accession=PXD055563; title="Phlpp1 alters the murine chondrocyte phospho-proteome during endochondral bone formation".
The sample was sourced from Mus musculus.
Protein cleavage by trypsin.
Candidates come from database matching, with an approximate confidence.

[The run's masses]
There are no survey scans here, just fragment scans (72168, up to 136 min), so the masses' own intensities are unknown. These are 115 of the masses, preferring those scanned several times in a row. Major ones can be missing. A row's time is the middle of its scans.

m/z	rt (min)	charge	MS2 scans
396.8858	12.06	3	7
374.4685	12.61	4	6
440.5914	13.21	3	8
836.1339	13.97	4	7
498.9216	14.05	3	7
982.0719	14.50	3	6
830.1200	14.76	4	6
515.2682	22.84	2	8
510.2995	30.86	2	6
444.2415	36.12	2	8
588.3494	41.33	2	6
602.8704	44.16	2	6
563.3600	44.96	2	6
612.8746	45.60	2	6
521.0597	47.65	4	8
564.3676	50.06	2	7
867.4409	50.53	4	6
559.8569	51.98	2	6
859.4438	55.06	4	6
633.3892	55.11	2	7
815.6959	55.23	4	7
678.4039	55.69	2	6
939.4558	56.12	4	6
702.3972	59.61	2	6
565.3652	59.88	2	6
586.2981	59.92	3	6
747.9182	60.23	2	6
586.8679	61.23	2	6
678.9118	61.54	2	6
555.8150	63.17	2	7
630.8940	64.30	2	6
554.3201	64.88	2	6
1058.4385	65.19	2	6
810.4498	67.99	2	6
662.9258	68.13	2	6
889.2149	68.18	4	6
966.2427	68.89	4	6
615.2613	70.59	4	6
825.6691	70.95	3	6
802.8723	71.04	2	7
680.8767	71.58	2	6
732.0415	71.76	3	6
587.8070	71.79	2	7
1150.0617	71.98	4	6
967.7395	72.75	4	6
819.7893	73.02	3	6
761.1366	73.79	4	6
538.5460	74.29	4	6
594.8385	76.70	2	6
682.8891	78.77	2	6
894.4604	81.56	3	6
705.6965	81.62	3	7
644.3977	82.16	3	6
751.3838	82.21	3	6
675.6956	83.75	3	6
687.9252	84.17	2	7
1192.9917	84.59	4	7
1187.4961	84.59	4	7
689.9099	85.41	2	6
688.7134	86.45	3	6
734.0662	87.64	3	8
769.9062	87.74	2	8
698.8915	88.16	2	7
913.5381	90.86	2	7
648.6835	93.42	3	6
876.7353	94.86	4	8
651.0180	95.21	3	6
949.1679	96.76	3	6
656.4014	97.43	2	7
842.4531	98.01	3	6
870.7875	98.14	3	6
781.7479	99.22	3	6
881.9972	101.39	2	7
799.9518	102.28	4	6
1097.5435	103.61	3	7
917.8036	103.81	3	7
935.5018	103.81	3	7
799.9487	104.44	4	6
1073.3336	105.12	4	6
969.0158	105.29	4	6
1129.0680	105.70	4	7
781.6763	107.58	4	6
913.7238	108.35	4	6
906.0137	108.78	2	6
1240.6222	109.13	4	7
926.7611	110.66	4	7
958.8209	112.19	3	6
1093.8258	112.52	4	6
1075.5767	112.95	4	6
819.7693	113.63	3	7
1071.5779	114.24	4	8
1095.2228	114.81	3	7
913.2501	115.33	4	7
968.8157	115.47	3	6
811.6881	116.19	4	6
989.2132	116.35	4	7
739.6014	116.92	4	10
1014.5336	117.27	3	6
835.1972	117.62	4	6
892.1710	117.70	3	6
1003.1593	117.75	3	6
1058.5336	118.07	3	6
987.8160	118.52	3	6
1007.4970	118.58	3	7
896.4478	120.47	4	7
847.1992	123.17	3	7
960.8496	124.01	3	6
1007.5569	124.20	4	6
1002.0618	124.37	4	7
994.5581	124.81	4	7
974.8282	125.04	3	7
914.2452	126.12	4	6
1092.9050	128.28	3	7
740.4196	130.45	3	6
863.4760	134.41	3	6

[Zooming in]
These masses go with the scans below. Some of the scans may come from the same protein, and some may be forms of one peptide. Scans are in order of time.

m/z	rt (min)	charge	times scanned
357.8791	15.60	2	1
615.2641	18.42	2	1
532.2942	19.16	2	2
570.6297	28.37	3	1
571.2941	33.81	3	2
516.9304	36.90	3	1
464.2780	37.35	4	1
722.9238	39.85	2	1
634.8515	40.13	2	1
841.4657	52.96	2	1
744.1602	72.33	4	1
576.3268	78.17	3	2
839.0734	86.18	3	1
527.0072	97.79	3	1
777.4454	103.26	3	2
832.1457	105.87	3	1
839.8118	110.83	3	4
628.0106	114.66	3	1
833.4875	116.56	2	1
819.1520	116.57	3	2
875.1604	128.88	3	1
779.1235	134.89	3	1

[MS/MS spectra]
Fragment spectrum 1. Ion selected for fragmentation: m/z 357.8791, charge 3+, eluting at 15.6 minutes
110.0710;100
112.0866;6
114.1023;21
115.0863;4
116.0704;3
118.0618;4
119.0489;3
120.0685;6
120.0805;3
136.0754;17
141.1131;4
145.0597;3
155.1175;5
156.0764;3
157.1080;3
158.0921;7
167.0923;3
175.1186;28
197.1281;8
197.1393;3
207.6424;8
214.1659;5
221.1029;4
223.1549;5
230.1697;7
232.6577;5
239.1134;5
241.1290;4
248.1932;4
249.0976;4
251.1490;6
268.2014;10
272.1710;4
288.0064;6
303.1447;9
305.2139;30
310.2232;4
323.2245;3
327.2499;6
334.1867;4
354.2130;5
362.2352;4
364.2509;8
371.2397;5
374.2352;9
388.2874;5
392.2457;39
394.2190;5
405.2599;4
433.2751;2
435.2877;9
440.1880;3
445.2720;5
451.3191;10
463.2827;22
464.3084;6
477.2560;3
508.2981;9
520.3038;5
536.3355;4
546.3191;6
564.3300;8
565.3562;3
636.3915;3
Possible sequences: no confident match

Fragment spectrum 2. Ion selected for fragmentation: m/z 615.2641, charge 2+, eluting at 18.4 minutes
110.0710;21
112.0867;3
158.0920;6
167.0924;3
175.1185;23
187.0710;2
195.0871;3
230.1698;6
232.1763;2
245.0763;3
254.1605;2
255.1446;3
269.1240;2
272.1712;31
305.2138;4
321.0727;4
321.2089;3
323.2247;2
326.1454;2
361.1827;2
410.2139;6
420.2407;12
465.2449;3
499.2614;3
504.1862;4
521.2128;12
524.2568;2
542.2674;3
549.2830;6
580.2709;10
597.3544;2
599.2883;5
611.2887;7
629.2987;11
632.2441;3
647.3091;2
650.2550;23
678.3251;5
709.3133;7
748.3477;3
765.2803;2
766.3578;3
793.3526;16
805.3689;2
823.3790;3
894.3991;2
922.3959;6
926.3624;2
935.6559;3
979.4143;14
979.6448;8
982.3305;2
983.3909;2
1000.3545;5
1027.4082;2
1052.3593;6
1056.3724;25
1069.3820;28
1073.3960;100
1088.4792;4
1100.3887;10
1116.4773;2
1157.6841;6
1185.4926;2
Possible sequences:
1. [TMTpro]-C[Carbamidomethyl]DEC[Carbamidomethyl]GER - 0.99
Peak identities: 175.12 is y1 +R, 361.18 is y3 +GE, 521.21 is y4 +C[Carbamidomethyl], 650.26 is y5 +E, 765.28 is y6 +D, 465.24 is b1 +[TMTpro]-C[Carbamidomethyl], 580.27 is b2 +D, 709.31 is b3 +E, 926.36 is b5 +C[Carbamidomethyl]G, 158.09 is y1-NH3, 504.19 is y4-NH3, 632.24 is y5-H2O, 112.09 is R-NH3 immonium, 305.21 is intact tag

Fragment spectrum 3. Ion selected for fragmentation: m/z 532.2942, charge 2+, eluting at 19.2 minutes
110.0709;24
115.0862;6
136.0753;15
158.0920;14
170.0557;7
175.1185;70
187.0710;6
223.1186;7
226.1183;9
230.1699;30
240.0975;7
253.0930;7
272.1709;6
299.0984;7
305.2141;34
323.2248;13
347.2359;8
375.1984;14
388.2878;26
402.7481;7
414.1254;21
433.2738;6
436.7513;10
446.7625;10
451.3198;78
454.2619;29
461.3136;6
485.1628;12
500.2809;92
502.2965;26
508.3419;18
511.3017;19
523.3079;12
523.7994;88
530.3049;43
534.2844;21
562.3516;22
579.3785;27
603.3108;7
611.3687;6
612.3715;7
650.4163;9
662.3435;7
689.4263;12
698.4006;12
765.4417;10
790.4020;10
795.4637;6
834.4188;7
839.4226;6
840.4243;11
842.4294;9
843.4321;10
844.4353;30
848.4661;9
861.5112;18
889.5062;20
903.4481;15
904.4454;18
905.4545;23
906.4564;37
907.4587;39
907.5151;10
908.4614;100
Possible sequences:
1. [TMTpro]-GGDQQVR - 0.85
Peak identities: 175.12 is y1 +R, 530.30 is y4 +QQV, 534.28 is b3 +[TMTpro]-GGD, 662.34 is b4 +Q, 790.40 is b5 +Q, 158.09 is y1-NH3, 305.21 is intact tag

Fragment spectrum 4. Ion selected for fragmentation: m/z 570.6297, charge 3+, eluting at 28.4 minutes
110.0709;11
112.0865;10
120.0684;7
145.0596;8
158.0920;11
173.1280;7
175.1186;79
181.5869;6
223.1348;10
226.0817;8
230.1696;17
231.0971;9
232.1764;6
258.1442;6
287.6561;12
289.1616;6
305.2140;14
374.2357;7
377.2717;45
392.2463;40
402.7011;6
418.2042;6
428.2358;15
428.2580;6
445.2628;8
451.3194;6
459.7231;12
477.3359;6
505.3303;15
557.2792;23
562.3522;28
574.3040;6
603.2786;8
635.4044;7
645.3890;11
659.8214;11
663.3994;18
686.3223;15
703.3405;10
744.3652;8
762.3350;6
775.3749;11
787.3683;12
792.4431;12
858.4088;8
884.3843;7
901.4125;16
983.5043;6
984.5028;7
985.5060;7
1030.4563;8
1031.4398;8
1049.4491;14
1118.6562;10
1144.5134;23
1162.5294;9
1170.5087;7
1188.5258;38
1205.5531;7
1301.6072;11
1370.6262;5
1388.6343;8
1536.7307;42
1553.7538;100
Possible sequences:
1. [TMTpro]-SIGTENTEENRR - 0.99
Peak identities: 175.12 is y1 +R, 445.26 is y3 +NR, 223.13 is y3++, 574.30 is y4 +E, 287.66 is y4++, 402.70 is y6++ +TE, 459.72 is y7++ +N, 1205.55 is y10 +GTE, 603.28 is y10++, 659.82 is y11++ +I, 392.25 is b1 +[TMTpro]-S, 505.33 is b2 +I, 562.35 is b3 +G, 663.40 is b4 +T, 792.44 is b5 +E, 158.09 is y1-NH3, 428.24 is y3-NH3, 557.28 is y4-NH3, 686.32 is y5-NH3, 787.37 is y6-NH3, 901.41 is y7-NH3, 1030.46 is y8-NH3, 1188.53 is y10-NH3, 1301.61 is y11-NH3, 645.39 is b4-H2O, 477.34 is a2, 635.40 is a4, 231.10 is TE internal, 112.09 is R-NH3 immonium, 305.21 is intact tag

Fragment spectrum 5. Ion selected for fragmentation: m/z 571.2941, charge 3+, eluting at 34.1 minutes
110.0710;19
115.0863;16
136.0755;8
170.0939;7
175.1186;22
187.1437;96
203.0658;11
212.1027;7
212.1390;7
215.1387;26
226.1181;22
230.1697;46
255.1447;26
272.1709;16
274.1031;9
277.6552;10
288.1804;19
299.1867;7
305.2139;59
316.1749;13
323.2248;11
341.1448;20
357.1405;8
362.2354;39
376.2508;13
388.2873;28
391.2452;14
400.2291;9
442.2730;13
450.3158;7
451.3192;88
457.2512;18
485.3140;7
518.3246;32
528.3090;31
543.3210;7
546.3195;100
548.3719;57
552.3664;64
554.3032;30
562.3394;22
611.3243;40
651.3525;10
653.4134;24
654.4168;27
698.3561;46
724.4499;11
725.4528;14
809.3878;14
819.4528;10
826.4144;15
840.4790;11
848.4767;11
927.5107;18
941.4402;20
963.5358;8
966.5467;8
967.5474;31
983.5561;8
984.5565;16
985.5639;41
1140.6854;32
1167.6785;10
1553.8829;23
Possible sequences:
1. [TMTpro]-GPSPQDQSGPGGAPR - 0.99
Peak identities: 175.12 is y1 +R, 272.17 is y2 +P, 400.23 is y4 +GA, 457.25 is y5 +G, 554.30 is y6 +P, 277.66 is y6++, 611.32 is y7 +G, 698.36 is y8 +S, 826.41 is y9 +Q, 941.44 is y10 +D, 362.24 is b1 +[TMTpro]-G, 546.32 is b3 +PS, 255.14 is y2-NH3, 809.39 is y9-NH3, 528.31 is b3-H2O, 518.32 is a3, 212.10 is GPG internal, 226.12 is GAP internal, 341.14 is PQD internal, 305.21 is intact tag

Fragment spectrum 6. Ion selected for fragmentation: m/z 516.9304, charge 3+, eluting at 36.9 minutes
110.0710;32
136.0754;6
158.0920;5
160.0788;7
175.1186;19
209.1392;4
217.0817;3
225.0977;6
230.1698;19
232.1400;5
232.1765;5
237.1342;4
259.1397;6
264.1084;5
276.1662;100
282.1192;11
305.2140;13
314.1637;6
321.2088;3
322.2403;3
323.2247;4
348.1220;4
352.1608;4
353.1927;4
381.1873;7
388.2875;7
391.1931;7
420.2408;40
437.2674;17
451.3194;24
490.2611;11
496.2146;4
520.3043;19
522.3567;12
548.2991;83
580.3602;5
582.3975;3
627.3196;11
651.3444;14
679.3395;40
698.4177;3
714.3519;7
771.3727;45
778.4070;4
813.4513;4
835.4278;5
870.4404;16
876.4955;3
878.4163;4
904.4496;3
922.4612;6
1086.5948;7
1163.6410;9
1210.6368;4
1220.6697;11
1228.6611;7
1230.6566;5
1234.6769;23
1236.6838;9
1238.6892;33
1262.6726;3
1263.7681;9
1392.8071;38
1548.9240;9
Possible sequences:
1. [TMTpro]-DQMVGSHVDTR - 0.99
Peak identities: 175.12 is y1 +R, 276.17 is y2 +T, 391.19 is y3 +D, 490.26 is y4 +V, 627.32 is y5 +H, 314.16 is y5++, 714.35 is y6 +S, 771.37 is y7 +G, 870.44 is y8 +V, 420.24 is b1 +[TMTpro]-D, 548.30 is b2 +Q, 679.34 is b3 +M, 778.41 is b4 +V, 835.43 is b5 +G, 922.46 is b6 +S, 158.09 is y1-NH3, 259.14 is y2-NH3, 904.45 is b6-H2O, 520.30 is a2, 651.34 is a3, 209.14 is HV-CO internal, 217.08 is DT internal, 225.10 is SH internal, 237.13 is HV internal, 264.11 is GSH-H2O internal, 282.12 is GSH internal, 352.16 is HVD internal, 381.19 is VGSH internal, 110.07 is H immonium, 305.21 is intact tag

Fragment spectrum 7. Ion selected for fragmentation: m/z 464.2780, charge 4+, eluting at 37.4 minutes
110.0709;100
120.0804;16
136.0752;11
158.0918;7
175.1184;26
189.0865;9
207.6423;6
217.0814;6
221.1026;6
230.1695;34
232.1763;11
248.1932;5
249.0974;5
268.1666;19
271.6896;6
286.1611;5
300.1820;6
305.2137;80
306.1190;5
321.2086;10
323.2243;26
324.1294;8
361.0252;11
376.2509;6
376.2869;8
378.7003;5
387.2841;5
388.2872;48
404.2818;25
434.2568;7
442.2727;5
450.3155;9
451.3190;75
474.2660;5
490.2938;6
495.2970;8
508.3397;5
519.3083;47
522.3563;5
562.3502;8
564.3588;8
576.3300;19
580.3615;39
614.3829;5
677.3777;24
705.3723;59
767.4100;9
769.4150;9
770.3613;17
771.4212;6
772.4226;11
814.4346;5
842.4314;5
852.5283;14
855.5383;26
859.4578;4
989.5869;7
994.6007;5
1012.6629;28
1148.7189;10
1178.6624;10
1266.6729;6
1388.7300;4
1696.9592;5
Possible sequences:
1. [TMTpro]-VN[Deamidated]GEHK[TMTpro]EK[TMTpro] - 0.99
Peak identities: 451.32 is y1 +K[TMTpro], 580.36 is y2 +E, 1012.66 is y3 +K[TMTpro], 404.28 is b1 +[TMTpro]-V, 519.31 is b2 +N[Deamidated], 576.33 is b3 +G, 705.37 is b4 +E, 842.43 is b5 +H, 562.35 is y2-H2O, 376.29 is a1, 677.38 is a4, 814.43 is a5, 306.12 is GEH-H2O internal, 324.13 is GEH internal, 110.07 is H immonium, 305.21 is intact tag

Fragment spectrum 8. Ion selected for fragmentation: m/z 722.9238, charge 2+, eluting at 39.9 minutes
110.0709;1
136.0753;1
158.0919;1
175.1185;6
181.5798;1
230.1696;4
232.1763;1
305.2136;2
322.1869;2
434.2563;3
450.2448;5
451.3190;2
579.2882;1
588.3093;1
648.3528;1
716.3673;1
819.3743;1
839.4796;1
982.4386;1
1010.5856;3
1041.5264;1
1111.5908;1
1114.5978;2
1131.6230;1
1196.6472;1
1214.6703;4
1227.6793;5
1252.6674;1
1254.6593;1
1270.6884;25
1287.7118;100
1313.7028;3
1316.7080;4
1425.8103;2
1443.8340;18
Possible sequences: no reliable match

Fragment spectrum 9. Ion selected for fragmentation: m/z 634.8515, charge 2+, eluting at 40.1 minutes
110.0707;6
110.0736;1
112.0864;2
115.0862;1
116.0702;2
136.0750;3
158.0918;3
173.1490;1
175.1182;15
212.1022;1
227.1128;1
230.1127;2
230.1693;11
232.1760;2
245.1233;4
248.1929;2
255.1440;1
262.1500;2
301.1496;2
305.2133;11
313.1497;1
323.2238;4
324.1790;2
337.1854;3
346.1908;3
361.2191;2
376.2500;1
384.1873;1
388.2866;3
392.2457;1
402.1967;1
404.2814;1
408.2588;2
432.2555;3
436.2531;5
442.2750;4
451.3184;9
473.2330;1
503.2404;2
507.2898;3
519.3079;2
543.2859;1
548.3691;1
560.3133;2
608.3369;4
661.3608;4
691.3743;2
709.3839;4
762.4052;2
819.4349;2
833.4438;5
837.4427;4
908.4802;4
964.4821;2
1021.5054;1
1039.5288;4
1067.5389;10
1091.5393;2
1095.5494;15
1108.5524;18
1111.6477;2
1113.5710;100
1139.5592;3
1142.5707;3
Possible sequences:
1. [TMTpro]-MATTQAVSR - 0.99
Peak identities: 175.12 is y1 +R, 262.15 is y2 +S, 361.22 is y3 +V, 432.26 is y4 +A, 560.31 is y5 +Q, 661.36 is y6 +T, 762.41 is y7 +T, 833.44 is y8 +A, 436.25 is b1 +[TMTpro]-M, 507.29 is b2 +A, 608.34 is b3 +T, 709.38 is b4 +T, 837.44 is b5 +Q, 908.48 is b6 +A, 158.09 is y1-NH3, 245.12 is y2-NH3, 543.29 is y5-NH3, 691.37 is b4-H2O, 819.43 is b5-H2O, 408.26 is a1, 301.15 is TQA internal, 402.20 is ATTQ internal, 112.09 is R-NH3 immonium, 305.21 is intact tag

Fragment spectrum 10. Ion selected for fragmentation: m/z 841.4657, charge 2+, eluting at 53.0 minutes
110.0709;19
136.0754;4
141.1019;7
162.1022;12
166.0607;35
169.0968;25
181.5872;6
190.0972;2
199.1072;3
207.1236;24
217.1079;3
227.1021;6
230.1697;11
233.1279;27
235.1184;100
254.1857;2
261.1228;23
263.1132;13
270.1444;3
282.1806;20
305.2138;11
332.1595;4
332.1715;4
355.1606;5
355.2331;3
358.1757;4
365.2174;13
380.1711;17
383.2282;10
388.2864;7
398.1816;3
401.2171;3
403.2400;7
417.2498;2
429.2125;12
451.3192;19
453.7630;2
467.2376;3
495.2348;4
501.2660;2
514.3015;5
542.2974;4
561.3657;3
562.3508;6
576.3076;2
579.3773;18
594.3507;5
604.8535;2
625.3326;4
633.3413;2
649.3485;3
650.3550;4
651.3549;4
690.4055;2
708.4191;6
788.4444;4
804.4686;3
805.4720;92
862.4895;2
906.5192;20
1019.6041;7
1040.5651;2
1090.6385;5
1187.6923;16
Possible sequences:
1. PHPYPALTPEQK[TMTpro] - 0.99
Peak identities: 451.32 is y1 +K[TMTpro], 579.38 is y2 +Q, 708.42 is y3 +E, 805.47 is y4 +P, 906.52 is y5 +T, 1019.60 is y6 +L, 1090.64 is y7 +A, 1187.69 is y8 +P, 594.35 is y8++, 235.12 is b2 +PH, 332.17 is b3 +P, 495.23 is b4 +Y, 561.37 is y2-H2O, 562.35 is y2-NH3, 690.41 is y3-H2O, 788.44 is y4-NH3, 217.11 is b2-H2O, 207.12 is a2, 467.24 is a4, 141.10 is PA-CO internal, 169.10 is PA internal, 199.11 is TP internal, 227.10 is PE internal, 233.13 is PY-CO internal, 261.12 is PY internal, 282.18 is PAL internal, 332.16 is YPA internal, 355.16 is PEQ internal, 358.18 is PYP internal, 383.23 is PALT internal, 398.18 is HPY internal, 429.21 is PYPA internal, 542.30 is PYPAL internal, 110.07 is H immonium, 136.08 is Y immonium, 305.21 is intact tag

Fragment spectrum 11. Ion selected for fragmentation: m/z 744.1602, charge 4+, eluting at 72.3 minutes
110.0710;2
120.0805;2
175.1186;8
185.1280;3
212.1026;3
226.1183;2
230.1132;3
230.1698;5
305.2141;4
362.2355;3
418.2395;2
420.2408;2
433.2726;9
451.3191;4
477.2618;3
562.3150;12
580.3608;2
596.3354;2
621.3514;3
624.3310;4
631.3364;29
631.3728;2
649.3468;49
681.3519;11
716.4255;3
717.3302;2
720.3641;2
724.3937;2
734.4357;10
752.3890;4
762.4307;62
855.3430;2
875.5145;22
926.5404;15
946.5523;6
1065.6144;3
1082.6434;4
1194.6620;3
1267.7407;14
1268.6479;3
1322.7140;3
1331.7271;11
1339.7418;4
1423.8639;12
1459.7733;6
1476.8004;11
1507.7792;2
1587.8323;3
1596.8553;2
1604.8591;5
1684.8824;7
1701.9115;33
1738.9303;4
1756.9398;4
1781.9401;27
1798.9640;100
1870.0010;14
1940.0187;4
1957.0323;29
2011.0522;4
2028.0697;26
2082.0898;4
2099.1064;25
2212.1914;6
Possible sequences:
1. [TMTpro]-GAESILAASAPPQHQERPGAVAIGSVR - 0.99
Peak identities: 175.12 is y1 +R, 418.24 is y4 +GSV, 926.54 is y10, 1082.64 is y11 +R, 1339.74 is y13 +QE, 1476.80 is y14 +H, 1604.86 is y15 +Q, 1701.91 is y16 +P, 1798.96 is y17 +P, 1870.00 is y18 +A, 1957.03 is y19 +S, 2028.07 is y20 +A, 2099.11 is y21 +A, 2212.19 is y22 +L, 362.24 is b1 +[TMTpro]-G, 433.27 is b2 +A, 562.32 is b3 +E, 649.35 is b4 +S, 762.43 is b5 +I, 875.51 is b6 +L, 946.55 is b7 +A, 1065.61 is y11-NH3, 1194.66 is y12-NH3, 1322.71 is y13-NH3, 1459.77 is y14-NH3, 1587.83 is y15-NH3, 1684.88 is y16-NH3, 1781.94 is y17-NH3, 1940.02 is y19-NH3, 2011.05 is y20-NH3, 2082.09 is y21-NH3, 631.34 is b4-H2O, 621.35 is a4, 734.44 is a5, 185.13 is LA internal, 212.10 is AAS-H2O internal, 226.12 is PQ internal, 230.11 is AAS internal, 717.33 is PPQHQE internal, 110.07 is H immonium, 305.21 is intact tag

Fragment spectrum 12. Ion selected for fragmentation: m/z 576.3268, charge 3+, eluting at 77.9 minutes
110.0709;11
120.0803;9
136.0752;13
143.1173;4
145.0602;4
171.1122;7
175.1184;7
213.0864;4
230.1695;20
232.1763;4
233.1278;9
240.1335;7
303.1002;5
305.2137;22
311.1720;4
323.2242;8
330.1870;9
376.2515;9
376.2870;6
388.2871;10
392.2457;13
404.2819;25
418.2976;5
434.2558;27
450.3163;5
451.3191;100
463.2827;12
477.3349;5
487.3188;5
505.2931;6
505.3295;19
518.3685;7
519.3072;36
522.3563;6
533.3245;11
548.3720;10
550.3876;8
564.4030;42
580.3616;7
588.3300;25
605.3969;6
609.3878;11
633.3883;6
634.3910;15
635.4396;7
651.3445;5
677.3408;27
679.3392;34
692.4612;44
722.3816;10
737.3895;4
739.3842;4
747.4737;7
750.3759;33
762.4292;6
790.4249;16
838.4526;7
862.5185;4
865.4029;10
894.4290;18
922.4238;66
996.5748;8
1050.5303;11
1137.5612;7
Possible sequences:
1. [TMTpro]-VDC[Carbamidomethyl]AN[Deamidated]GIGALK[TMTpro] - 0.99
Peak identities: 451.32 is y1 +K[TMTpro], 564.40 is y2 +L, 635.44 is y3 +A, 692.46 is y4 +G, 404.28 is b1 +[TMTpro]-V, 519.31 is b2 +D, 679.34 is b3 +C[Carbamidomethyl], 750.38 is b4 +A, 865.40 is b5 +N[Deamidated], 922.42 is b6 +G, 376.29 is a1, 651.34 is a3, 722.38 is a4, 894.43 is a6, 143.12 is GI-CO internal, 171.11 is GI internal, 305.21 is intact tag

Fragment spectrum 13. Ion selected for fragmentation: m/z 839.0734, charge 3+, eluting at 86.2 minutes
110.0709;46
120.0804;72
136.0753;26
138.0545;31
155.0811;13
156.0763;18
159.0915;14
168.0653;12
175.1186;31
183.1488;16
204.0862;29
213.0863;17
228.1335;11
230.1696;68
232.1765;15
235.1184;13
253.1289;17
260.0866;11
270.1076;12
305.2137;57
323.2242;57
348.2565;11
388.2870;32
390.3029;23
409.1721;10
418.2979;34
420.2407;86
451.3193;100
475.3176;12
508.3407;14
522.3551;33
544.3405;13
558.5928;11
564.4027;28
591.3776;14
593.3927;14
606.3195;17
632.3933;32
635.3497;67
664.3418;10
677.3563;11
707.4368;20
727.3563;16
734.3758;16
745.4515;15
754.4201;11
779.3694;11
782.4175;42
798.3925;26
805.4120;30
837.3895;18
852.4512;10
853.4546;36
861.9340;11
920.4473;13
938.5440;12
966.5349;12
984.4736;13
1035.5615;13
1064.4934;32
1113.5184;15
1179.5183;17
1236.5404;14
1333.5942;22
Possible sequences:
1. [TMTpro]-IGC[Carbamidomethyl]FALSEPGN[Deamidated]GSDAGAASTTAR - 0.98
Peak identities: 175.12 is y1 +R, 606.32 is y6, 677.36 is y7 +A, 734.38 is y8 +G, 805.41 is y9 +A, 920.45 is y10 +D, 1064.49 is y12 +GS, 1179.52 is y13 +N[Deamidated], 1236.54 is y14 +G, 1333.59 is y15 +P, 418.30 is b1 +[TMTpro]-I, 475.32 is b2 +G, 635.35 is b3 +C[Carbamidomethyl], 782.42 is b4 +F, 853.45 is b5 +A, 966.53 is b6 +L, 1035.56 is b7-H2O, 390.30 is a1, 754.42 is a4, 938.54 is a6, 260.09 is N[Deamidated]GS internal, 270.11 is PGN[Deamidated] internal, 120.08 is F immonium, 305.21 is intact tag

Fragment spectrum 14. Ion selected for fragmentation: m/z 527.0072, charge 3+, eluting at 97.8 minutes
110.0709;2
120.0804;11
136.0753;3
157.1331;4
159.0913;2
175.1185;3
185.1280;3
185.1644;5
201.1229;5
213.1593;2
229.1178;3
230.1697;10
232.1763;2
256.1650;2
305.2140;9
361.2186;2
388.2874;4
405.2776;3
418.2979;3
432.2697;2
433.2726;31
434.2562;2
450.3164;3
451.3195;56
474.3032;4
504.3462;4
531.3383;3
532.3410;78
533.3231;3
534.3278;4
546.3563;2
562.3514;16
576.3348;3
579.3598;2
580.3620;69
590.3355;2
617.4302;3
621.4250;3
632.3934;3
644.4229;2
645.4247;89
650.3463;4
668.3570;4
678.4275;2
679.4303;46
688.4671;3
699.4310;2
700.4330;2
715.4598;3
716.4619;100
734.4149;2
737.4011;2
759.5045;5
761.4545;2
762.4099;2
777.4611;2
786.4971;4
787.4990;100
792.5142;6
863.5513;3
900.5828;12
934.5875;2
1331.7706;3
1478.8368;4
Possible sequences:
1. [TMTpro]-QVLAAIVEK[TMTpro] - 0.99
Peak identities: 451.32 is y1 +K[TMTpro], 580.36 is y2 +E, 679.43 is y3 +V, 792.51 is y4 +I, 863.55 is y5 +A, 934.59 is y6 +A, 433.27 is b1 +[TMTpro]-Q, 532.34 is b2 +V, 645.42 is b3 +L, 716.46 is b4 +A, 787.50 is b5 +A, 900.58 is b6 +I, 562.35 is y2-H2O, 699.43 is b4-NH3, 405.28 is a1, 504.35 is a2, 617.43 is a3, 688.47 is a4, 759.50 is a5, 157.13 is LA-CO internal, 185.13 is LA internal, 185.16 is VL-CO internal, 201.12 is VE-CO internal, 213.16 is VL internal, 229.12 is VE internal, 256.17 is LAA internal, 305.21 is intact tag

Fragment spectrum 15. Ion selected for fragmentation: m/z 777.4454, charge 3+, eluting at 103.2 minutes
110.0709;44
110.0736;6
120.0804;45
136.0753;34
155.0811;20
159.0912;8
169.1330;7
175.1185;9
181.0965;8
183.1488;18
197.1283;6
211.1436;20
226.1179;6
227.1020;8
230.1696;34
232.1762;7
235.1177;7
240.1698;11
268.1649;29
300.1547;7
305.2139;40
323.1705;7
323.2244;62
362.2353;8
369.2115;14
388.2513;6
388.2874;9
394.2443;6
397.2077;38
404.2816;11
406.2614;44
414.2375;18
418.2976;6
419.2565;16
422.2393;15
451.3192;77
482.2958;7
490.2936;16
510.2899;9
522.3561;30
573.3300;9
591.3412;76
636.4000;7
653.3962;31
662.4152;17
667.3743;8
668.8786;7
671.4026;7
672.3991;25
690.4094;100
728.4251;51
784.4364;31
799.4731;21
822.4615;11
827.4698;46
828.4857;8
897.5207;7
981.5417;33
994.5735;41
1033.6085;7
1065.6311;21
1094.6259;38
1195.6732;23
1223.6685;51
Possible sequences:
1. [TMTpro]-NATVHPGLELPLMMAK[TMTpro] - 0.99
Peak identities: 451.32 is y1 +K[TMTpro], 522.36 is y2 +A, 653.40 is y3 +M, 784.44 is y4 +M, 897.52 is y5 +L, 994.57 is y6 +P, 419.26 is b1 +[TMTpro]-N, 490.29 is b2 +A, 591.34 is b3 +T, 690.41 is b4 +V, 827.47 is b5 +H, 414.24 is b5++, 981.54 is b7 +PG, 1094.63 is b8 +L, 1223.67 is b9 +E, 668.88 is b10++ +L, 573.33 is b3-H2O, 672.40 is b4-H2O, 662.42 is a4, 799.47 is a5, 1195.67 is a9, 155.08 is PG internal, 183.15 is LP-CO internal, 211.14 is LP internal, 235.12 is HP internal, 268.16 is PGL internal, 300.15 is GLE internal, 397.21 is PGLE internal, 510.29 is PGLEL internal, 110.07 is H immonium, 305.21 is intact tag

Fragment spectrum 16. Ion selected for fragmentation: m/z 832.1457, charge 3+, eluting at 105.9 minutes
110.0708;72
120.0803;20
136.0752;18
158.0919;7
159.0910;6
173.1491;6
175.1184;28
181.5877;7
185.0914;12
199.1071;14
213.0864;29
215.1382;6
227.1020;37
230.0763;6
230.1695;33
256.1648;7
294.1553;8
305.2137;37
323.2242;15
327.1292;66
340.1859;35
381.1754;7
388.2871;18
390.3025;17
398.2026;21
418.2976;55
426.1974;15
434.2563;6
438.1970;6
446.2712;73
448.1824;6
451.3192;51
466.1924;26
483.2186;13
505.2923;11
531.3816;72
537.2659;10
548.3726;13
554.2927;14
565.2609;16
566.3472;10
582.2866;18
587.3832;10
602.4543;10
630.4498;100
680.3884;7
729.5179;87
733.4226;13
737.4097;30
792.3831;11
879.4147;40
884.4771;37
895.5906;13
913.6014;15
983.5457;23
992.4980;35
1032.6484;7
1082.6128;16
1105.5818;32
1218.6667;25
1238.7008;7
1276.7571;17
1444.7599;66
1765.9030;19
Possible sequences:
1. [TMTpro]-ILVVPSHPELLLSSSGDGTLR - 0.99
Peak identities: 175.12 is y1 +R, 446.27 is y4 +GTL, 792.38 is y8, 879.41 is y9 +S, 992.50 is y10 +L, 1105.58 is y11 +L, 1218.67 is y12 +L, 1444.76 is y14 +PE, 1765.90 is y17 +PSH, 418.30 is b1 +[TMTpro]-I, 531.38 is b2 +L, 630.45 is b3 +V, 729.52 is b4 +V, 913.60 is b6 +PS, 1276.76 is b9 +HPE, 158.09 is y1-NH3, 895.59 is b6-H2O, 1032.65 is b7-H2O, 390.30 is a1, 602.45 is a3, 185.09 is PS internal, 199.11 is PE-CO internal, 215.14 is TL internal, 227.10 is PE internal, 230.08 is GDG internal, 340.19 is PEL internal, 110.07 is H immonium, 305.21 is intact tag

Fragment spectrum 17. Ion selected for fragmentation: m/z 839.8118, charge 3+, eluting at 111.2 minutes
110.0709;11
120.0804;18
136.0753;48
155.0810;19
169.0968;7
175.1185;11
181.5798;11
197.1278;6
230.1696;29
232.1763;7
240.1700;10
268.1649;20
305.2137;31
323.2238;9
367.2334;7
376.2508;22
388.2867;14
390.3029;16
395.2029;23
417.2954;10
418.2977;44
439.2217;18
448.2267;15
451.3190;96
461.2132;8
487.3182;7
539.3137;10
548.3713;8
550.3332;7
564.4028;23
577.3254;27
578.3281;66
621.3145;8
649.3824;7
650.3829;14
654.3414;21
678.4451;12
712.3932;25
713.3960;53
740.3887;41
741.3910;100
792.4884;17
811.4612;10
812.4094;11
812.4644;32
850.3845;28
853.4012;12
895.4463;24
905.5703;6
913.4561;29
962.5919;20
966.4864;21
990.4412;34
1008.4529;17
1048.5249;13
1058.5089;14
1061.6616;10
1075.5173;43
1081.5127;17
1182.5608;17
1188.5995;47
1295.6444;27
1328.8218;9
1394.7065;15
Possible sequences:
1. [TMTpro]-AYDGTTYLPGIVGLNNIK[TMTpro] - 0.99
Peak identities: 451.32 is y1 +K[TMTpro], 564.40 is y2 +I, 678.45 is y3 +N, 792.49 is y4 +N, 905.57 is y5 +L, 962.59 is y6 +G, 1061.66 is y7 +V, 1328.82 is y10 +PGI, 376.25 is b1 +[TMTpro]-A, 539.31 is b2 +Y, 654.34 is b3 +D, 812.41 is b5 +GT, 913.46 is b6 +T, 895.45 is b6-H2O, 1058.51 is b7-H2O, 268.16 is LPG internal, 367.23 is PGIV internal, 136.08 is Y immonium, 305.21 is intact tag

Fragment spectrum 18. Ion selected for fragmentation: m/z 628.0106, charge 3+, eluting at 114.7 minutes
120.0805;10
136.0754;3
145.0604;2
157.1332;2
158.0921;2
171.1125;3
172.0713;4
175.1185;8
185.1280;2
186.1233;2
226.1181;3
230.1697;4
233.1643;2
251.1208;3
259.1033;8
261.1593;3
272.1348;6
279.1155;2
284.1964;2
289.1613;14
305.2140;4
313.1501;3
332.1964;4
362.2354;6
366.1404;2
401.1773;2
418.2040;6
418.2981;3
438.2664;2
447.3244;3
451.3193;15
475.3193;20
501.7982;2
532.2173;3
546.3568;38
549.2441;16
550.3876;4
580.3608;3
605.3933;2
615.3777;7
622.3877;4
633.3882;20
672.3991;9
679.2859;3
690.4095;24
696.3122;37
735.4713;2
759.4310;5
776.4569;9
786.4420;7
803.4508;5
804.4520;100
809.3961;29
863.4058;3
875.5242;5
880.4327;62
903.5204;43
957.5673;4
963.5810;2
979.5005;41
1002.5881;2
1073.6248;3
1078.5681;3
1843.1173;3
Possible sequences:
1. [TMTpro]-GLASGNVVALFMENR - 0.99
Peak identities: 175.12 is y1 +R, 289.16 is y2 +N, 418.20 is y3 +E, 549.24 is y4 +M, 696.31 is y5 +F, 809.40 is y6 +L, 880.43 is y7 +A, 979.50 is y8 +V, 1078.57 is y9 +V, 362.24 is b1 +[TMTpro]-G, 475.32 is b2 +L, 546.36 is b3 +A, 633.39 is b4 +S, 690.41 is b5 +G, 804.45 is b6 +N, 903.52 is b7 +V, 1002.59 is b8 +V, 1073.62 is b9 +A, 158.09 is y1-NH3, 272.13 is y2-NH3, 401.18 is y3-NH3, 532.22 is y4-NH3, 679.29 is y5-NH3, 863.41 is y7-NH3, 615.38 is b4-H2O, 672.40 is b5-H2O, 786.44 is b6-H2O, 447.32 is a2, 605.39 is a4, 776.46 is a6, 875.52 is a7, 145.06 is SG internal, 157.13 is LA-CO internal, 171.11 is VA internal, 172.07 is GN internal, 185.13 is LA internal, 233.16 is LF-CO internal, 251.12 is FM-CO internal, 259.10 is SGN internal, 261.16 is LF internal, 279.12 is FM internal, 284.20 is VAL internal, 332.20 is ALF internal, 120.08 is F immonium, 305.21 is intact tag

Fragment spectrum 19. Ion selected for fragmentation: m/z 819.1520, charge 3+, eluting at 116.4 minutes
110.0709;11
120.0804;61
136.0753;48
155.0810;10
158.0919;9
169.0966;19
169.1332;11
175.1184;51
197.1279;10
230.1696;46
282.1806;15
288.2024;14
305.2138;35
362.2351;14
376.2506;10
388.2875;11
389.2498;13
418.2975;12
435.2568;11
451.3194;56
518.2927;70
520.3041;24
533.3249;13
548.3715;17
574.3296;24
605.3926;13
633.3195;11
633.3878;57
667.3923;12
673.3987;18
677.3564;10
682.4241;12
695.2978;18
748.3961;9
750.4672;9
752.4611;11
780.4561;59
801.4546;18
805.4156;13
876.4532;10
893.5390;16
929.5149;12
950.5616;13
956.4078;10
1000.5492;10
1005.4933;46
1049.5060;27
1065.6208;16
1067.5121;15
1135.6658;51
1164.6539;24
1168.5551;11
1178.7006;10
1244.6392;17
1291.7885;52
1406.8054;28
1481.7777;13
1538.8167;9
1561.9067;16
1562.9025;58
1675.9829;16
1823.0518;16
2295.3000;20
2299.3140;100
Possible sequences:
1. [TMTpro]-GTGLFIGVDLIK[TMTpro]DETLR - 0.99
Peak identities: 175.12 is y1 +R, 288.20 is y2 +L, 389.25 is y3 +T, 518.29 is y4 +E, 633.32 is y5 +D, 1065.62 is y6 +K[TMTpro], 1178.70 is y7 +I, 1291.79 is y8 +L, 1406.81 is y9 +D, 1562.90 is y11 +GV, 1675.98 is y12 +I, 1823.05 is y13 +F, 362.24 is b1 +[TMTpro]-G, 520.30 is b3 +TG, 633.39 is b4 +L, 780.46 is b5 +F, 893.54 is b6 +I, 950.56 is b7 +G, 1164.65 is b9 +VD, 158.09 is y1-NH3, 605.39 is a4, 752.46 is a5, 120.08 is F immonium, 305.21 is intact tag

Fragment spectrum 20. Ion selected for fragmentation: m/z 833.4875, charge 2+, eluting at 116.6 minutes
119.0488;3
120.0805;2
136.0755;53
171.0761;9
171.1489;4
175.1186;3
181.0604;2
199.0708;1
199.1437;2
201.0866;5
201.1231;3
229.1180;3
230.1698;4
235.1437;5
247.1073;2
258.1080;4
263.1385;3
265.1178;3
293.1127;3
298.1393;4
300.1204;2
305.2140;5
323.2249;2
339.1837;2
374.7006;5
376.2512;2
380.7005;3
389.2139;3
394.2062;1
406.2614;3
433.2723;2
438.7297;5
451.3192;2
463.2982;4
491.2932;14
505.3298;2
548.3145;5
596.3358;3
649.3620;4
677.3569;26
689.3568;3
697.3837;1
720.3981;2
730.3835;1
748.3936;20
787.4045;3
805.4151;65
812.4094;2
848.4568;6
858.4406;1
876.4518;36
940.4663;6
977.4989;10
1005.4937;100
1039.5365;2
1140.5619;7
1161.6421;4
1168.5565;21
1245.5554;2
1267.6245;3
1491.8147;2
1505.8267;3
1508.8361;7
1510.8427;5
Possible sequences:
1. [TMTpro]-TVPLLFASMVQR - 0.90
Peak identities: 175.12 is y1 +R, 1161.64 is y10, 406.26 is b1 +[TMTpro]-T, 505.33 is b2 +V, 120.08 is F immonium, 305.21 is intact tag
Likely interfering peptide: [TMTpro]-AGYTDQVVIGMDVAASEFYR (3+), giving 433.27 is b2, 596.34 is b3, 697.38 is b4, 812.41 is b5, 940.47 is b6, 1039.54 is b7, 1245.56 is y11

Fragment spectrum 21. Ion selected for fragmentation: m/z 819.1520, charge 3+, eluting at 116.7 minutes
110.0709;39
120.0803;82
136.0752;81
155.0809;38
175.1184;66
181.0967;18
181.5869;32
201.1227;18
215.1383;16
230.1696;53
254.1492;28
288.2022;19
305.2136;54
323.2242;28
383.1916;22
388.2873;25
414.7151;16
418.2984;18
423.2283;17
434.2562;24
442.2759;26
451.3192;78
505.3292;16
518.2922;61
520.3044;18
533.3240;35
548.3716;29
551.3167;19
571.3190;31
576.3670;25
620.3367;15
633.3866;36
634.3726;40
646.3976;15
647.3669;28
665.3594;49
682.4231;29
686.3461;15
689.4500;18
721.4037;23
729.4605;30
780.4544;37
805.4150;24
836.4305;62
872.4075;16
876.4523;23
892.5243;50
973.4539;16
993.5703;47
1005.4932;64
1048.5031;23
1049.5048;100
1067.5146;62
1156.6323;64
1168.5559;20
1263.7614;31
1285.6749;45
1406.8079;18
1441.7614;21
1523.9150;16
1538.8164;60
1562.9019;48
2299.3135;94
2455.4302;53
Same precursor as scan 19 and at about the same time. Recurring here: that scan's b3, b4, b5, y1, y2, y4, y9 and y11.
Possible sequences:
1. [TMTpro]-GTGLFIGVDLIK[TMTpro]DETLR - 0.99
Peak identities: 175.12 is y1 +R, 288.20 is y2 +L, 518.29 is y4 +ET, 646.40 is y8++, 1406.81 is y9 +D, 1562.90 is y11 +GV, 520.30 is b3 +[TMTpro]-GTG, 633.39 is b4 +L, 780.45 is b5 +F, 2455.43 is prec, 120.08 is F immonium, 305.21 is intact tag
Likely interfering peptide: [TMTpro]-M[Oxidation]VNPTVFFDITADDEPLGR (3+), giving 442.28 is y4, 551.32 is b2, 571.32 is y5, 665.36 is b3, 686.35 is y6, 872.41 is y8, 973.45 is y9

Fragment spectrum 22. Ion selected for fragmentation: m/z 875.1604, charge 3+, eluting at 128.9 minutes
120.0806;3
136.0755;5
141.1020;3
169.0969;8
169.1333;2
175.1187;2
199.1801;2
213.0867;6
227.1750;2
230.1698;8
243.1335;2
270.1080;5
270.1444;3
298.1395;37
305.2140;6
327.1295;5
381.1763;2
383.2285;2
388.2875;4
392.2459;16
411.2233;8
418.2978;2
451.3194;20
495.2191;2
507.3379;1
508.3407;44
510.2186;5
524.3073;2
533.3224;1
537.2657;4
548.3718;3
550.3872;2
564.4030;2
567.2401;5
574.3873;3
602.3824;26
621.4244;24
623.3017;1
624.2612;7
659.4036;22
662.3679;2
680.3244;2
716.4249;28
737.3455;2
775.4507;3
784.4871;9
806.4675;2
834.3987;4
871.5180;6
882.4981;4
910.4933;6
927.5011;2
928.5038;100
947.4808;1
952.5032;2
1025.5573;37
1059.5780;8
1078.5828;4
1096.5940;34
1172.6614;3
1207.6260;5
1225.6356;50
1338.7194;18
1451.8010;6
Possible sequences:
1. [TMTpro]-SPLGGPDPAELLLMGSYLGK[TMTpro] - 0.99
Peak identities: 451.32 is y1 +K[TMTpro], 508.34 is y2 +G, 621.42 is y3 +L, 784.49 is y4 +Y, 871.52 is y5 +S, 1059.58 is y7 +MG, 1172.66 is y8 +L, 392.25 is b1 +[TMTpro]-S, 602.38 is b3 +PL, 659.40 is b4 +G, 716.42 is b5 +G, 928.50 is b7 +PD, 1025.56 is b8 +P, 1096.59 is b9 +A, 1225.64 is b10 +E, 1338.72 is b11 +L, 1451.80 is b12 +L, 910.49 is b7-H2O, 1078.58 is b9-H2O, 1207.63 is b10-H2O, 574.39 is a3, 141.10 is PA-CO internal, 169.10 is PA internal, 199.18 is LL-CO internal, 213.09 is PD internal, 227.18 is LL internal, 243.13 is EL internal, 270.11 is GPD internal, 298.14 is PAE internal, 327.13 is GGPD internal, 381.18 is PDPA internal, 411.22 is PAEL internal, 510.22 is PDPAE internal, 524.31 is PAELL internal, 537.27 is PLGGPD internal, 623.30 is PDPAEL internal, 136.08 is Y immonium, 305.21 is intact tag

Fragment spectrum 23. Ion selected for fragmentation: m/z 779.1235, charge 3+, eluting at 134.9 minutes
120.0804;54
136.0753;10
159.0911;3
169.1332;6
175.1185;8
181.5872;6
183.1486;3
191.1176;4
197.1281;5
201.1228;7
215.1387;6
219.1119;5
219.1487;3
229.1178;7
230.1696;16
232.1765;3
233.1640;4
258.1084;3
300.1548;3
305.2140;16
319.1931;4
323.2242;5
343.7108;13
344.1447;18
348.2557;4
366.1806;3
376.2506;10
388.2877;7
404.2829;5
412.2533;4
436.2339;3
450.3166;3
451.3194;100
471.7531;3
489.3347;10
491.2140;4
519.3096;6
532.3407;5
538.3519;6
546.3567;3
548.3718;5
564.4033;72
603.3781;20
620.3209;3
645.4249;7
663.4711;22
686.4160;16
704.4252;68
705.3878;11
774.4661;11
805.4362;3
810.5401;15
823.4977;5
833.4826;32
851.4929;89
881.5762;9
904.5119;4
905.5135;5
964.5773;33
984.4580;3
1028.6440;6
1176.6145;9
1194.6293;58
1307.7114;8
Possible sequences:
1. [TMTpro]-ALNTFIDDLFAFVIK[TMTpro] - 0.99
Peak identities: 451.32 is y1 +K[TMTpro], 564.40 is y2 +I, 663.47 is y3 +V, 810.54 is y4 +F, 881.58 is y5 +A, 1028.64 is y6 +F, 376.25 is b1 +[TMTpro]-A, 489.33 is b2 +L, 603.38 is b3 +N, 704.43 is b4 +T, 851.49 is b5 +F, 964.58 is b6 +I, 1194.63 is b8 +DD, 1307.71 is b9 +L, 686.42 is b4-H2O, 833.48 is b5-H2O, 1176.61 is b8-H2O, 348.26 is a1, 823.50 is a5, 191.12 is FA-CO internal, 201.12 is ID-CO internal, 219.11 is FA internal, 229.12 is ID internal, 344.14 is IDD internal, 366.18 is FAF internal, 491.21 is FIDD internal, 120.08 is F immonium, 305.21 is intact tag

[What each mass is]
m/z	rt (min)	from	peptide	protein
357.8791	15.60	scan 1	unknown	-
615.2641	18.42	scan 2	[TMTpro]-C[Carbamidomethyl]DEC[Carbamidomethyl]GER	Znf22
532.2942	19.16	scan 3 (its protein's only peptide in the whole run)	[TMTpro]-GGDQQVR	Bcat2 (rests on one peptide)
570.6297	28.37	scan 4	[TMTpro]-SIGTENTEENRR	Aldoa
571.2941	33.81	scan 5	[TMTpro]-GPSPQDQSGPGGAPR	Clptm1
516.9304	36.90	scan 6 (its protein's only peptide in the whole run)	[TMTpro]-DQMVGSHVDTR	Kank1 (rests on one peptide)
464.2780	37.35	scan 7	[TMTpro]-VN[Deamidated]GEHK[TMTpro]EK[TMTpro]	Atxn2l (or a close relative)
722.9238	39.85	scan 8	unknown	-
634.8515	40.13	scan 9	[TMTpro]-MATTQAVSR	Phykpl
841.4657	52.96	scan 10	PHPYPALTPEQK[TMTpro]	Aldoa
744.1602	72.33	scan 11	[TMTpro]-GAESILAASAPPQHQERPGAVAIGSVR	Atxn2l
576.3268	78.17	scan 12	[TMTpro]-VDC[Carbamidomethyl]AN[Deamidated]GIGALK[TMTpro]	Pgm3
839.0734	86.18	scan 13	[TMTpro]-IGC[Carbamidomethyl]FALSEPGN[Deamidated]GSDAGAASTTAR	Acads
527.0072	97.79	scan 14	[TMTpro]-QVLAAIVEK[TMTpro]	Pgm3
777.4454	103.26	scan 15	[TMTpro]-NATVHPGLELPLMMAK[TMTpro]	Prpsap1
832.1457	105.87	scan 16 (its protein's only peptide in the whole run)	[TMTpro]-ILVVPSHPELLLSSSGDGTLR	Wdr4 (rests on one peptide)
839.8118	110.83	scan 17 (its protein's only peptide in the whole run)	[TMTpro]-AYDGTTYLPGIVGLNNIK[TMTpro]	Usp39 (rests on one peptide)
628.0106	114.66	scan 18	[TMTpro]-GLASGNVVALFMENR	Slc27a4
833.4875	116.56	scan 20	[TMTpro]-TVPLLFASMVQR	Slc27a4
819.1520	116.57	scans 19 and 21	[TMTpro]-GTGLFIGVDLIK[TMTpro]DETLR	Phykpl
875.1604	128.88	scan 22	[TMTpro]-SPLGGPDPAELLLMGSYLGK[TMTpro]	Pom121
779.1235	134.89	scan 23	[TMTpro]-ALNTFIDDLFAFVIK[TMTpro]	Clptm1

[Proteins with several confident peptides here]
- Scans 4 and 10: 2 peptides of Fructose-bisphosphate aldolase A (Aldoa, P05064). These scans cover residues 2-13 and 46-57 of its 364 residues.
- Scans 5 and 23: 2 peptides of Putative lipid scramblase CLPTM1 (Clptm1, Q8VBZ3). These scans cover residues 76-90 and 548-562 of its 664 residues.
- Scans 7 and 11: 2 peptides of Ataxin-2-like protein (Atxn2l, Q7TQH0). These scans cover residues 72-98 and 217-224 of its 1049 residues. 1 of the peptides could also come from a close relative.
- Scans 9, 19 and 21: 2 peptides of 5-phosphohydroxy-L-lysine phospho-lyase (Phykpl, Q8R1K4). These scans cover residues 289-297 and 362-378 of its 467 residues.
- Scans 12 and 14: 2 peptides of Phosphoacetylglucosamine mutase (Pgm3, Q9CYR6). These scans cover residues 104-112 and 210-220 of its 542 residues.
- Scans 18 and 20: 2 peptides of Long-chain fatty acid transport protein 4 (Slc27a4, Q91VE0). These scans cover residues 75-86 and 122-136 of its 643 residues.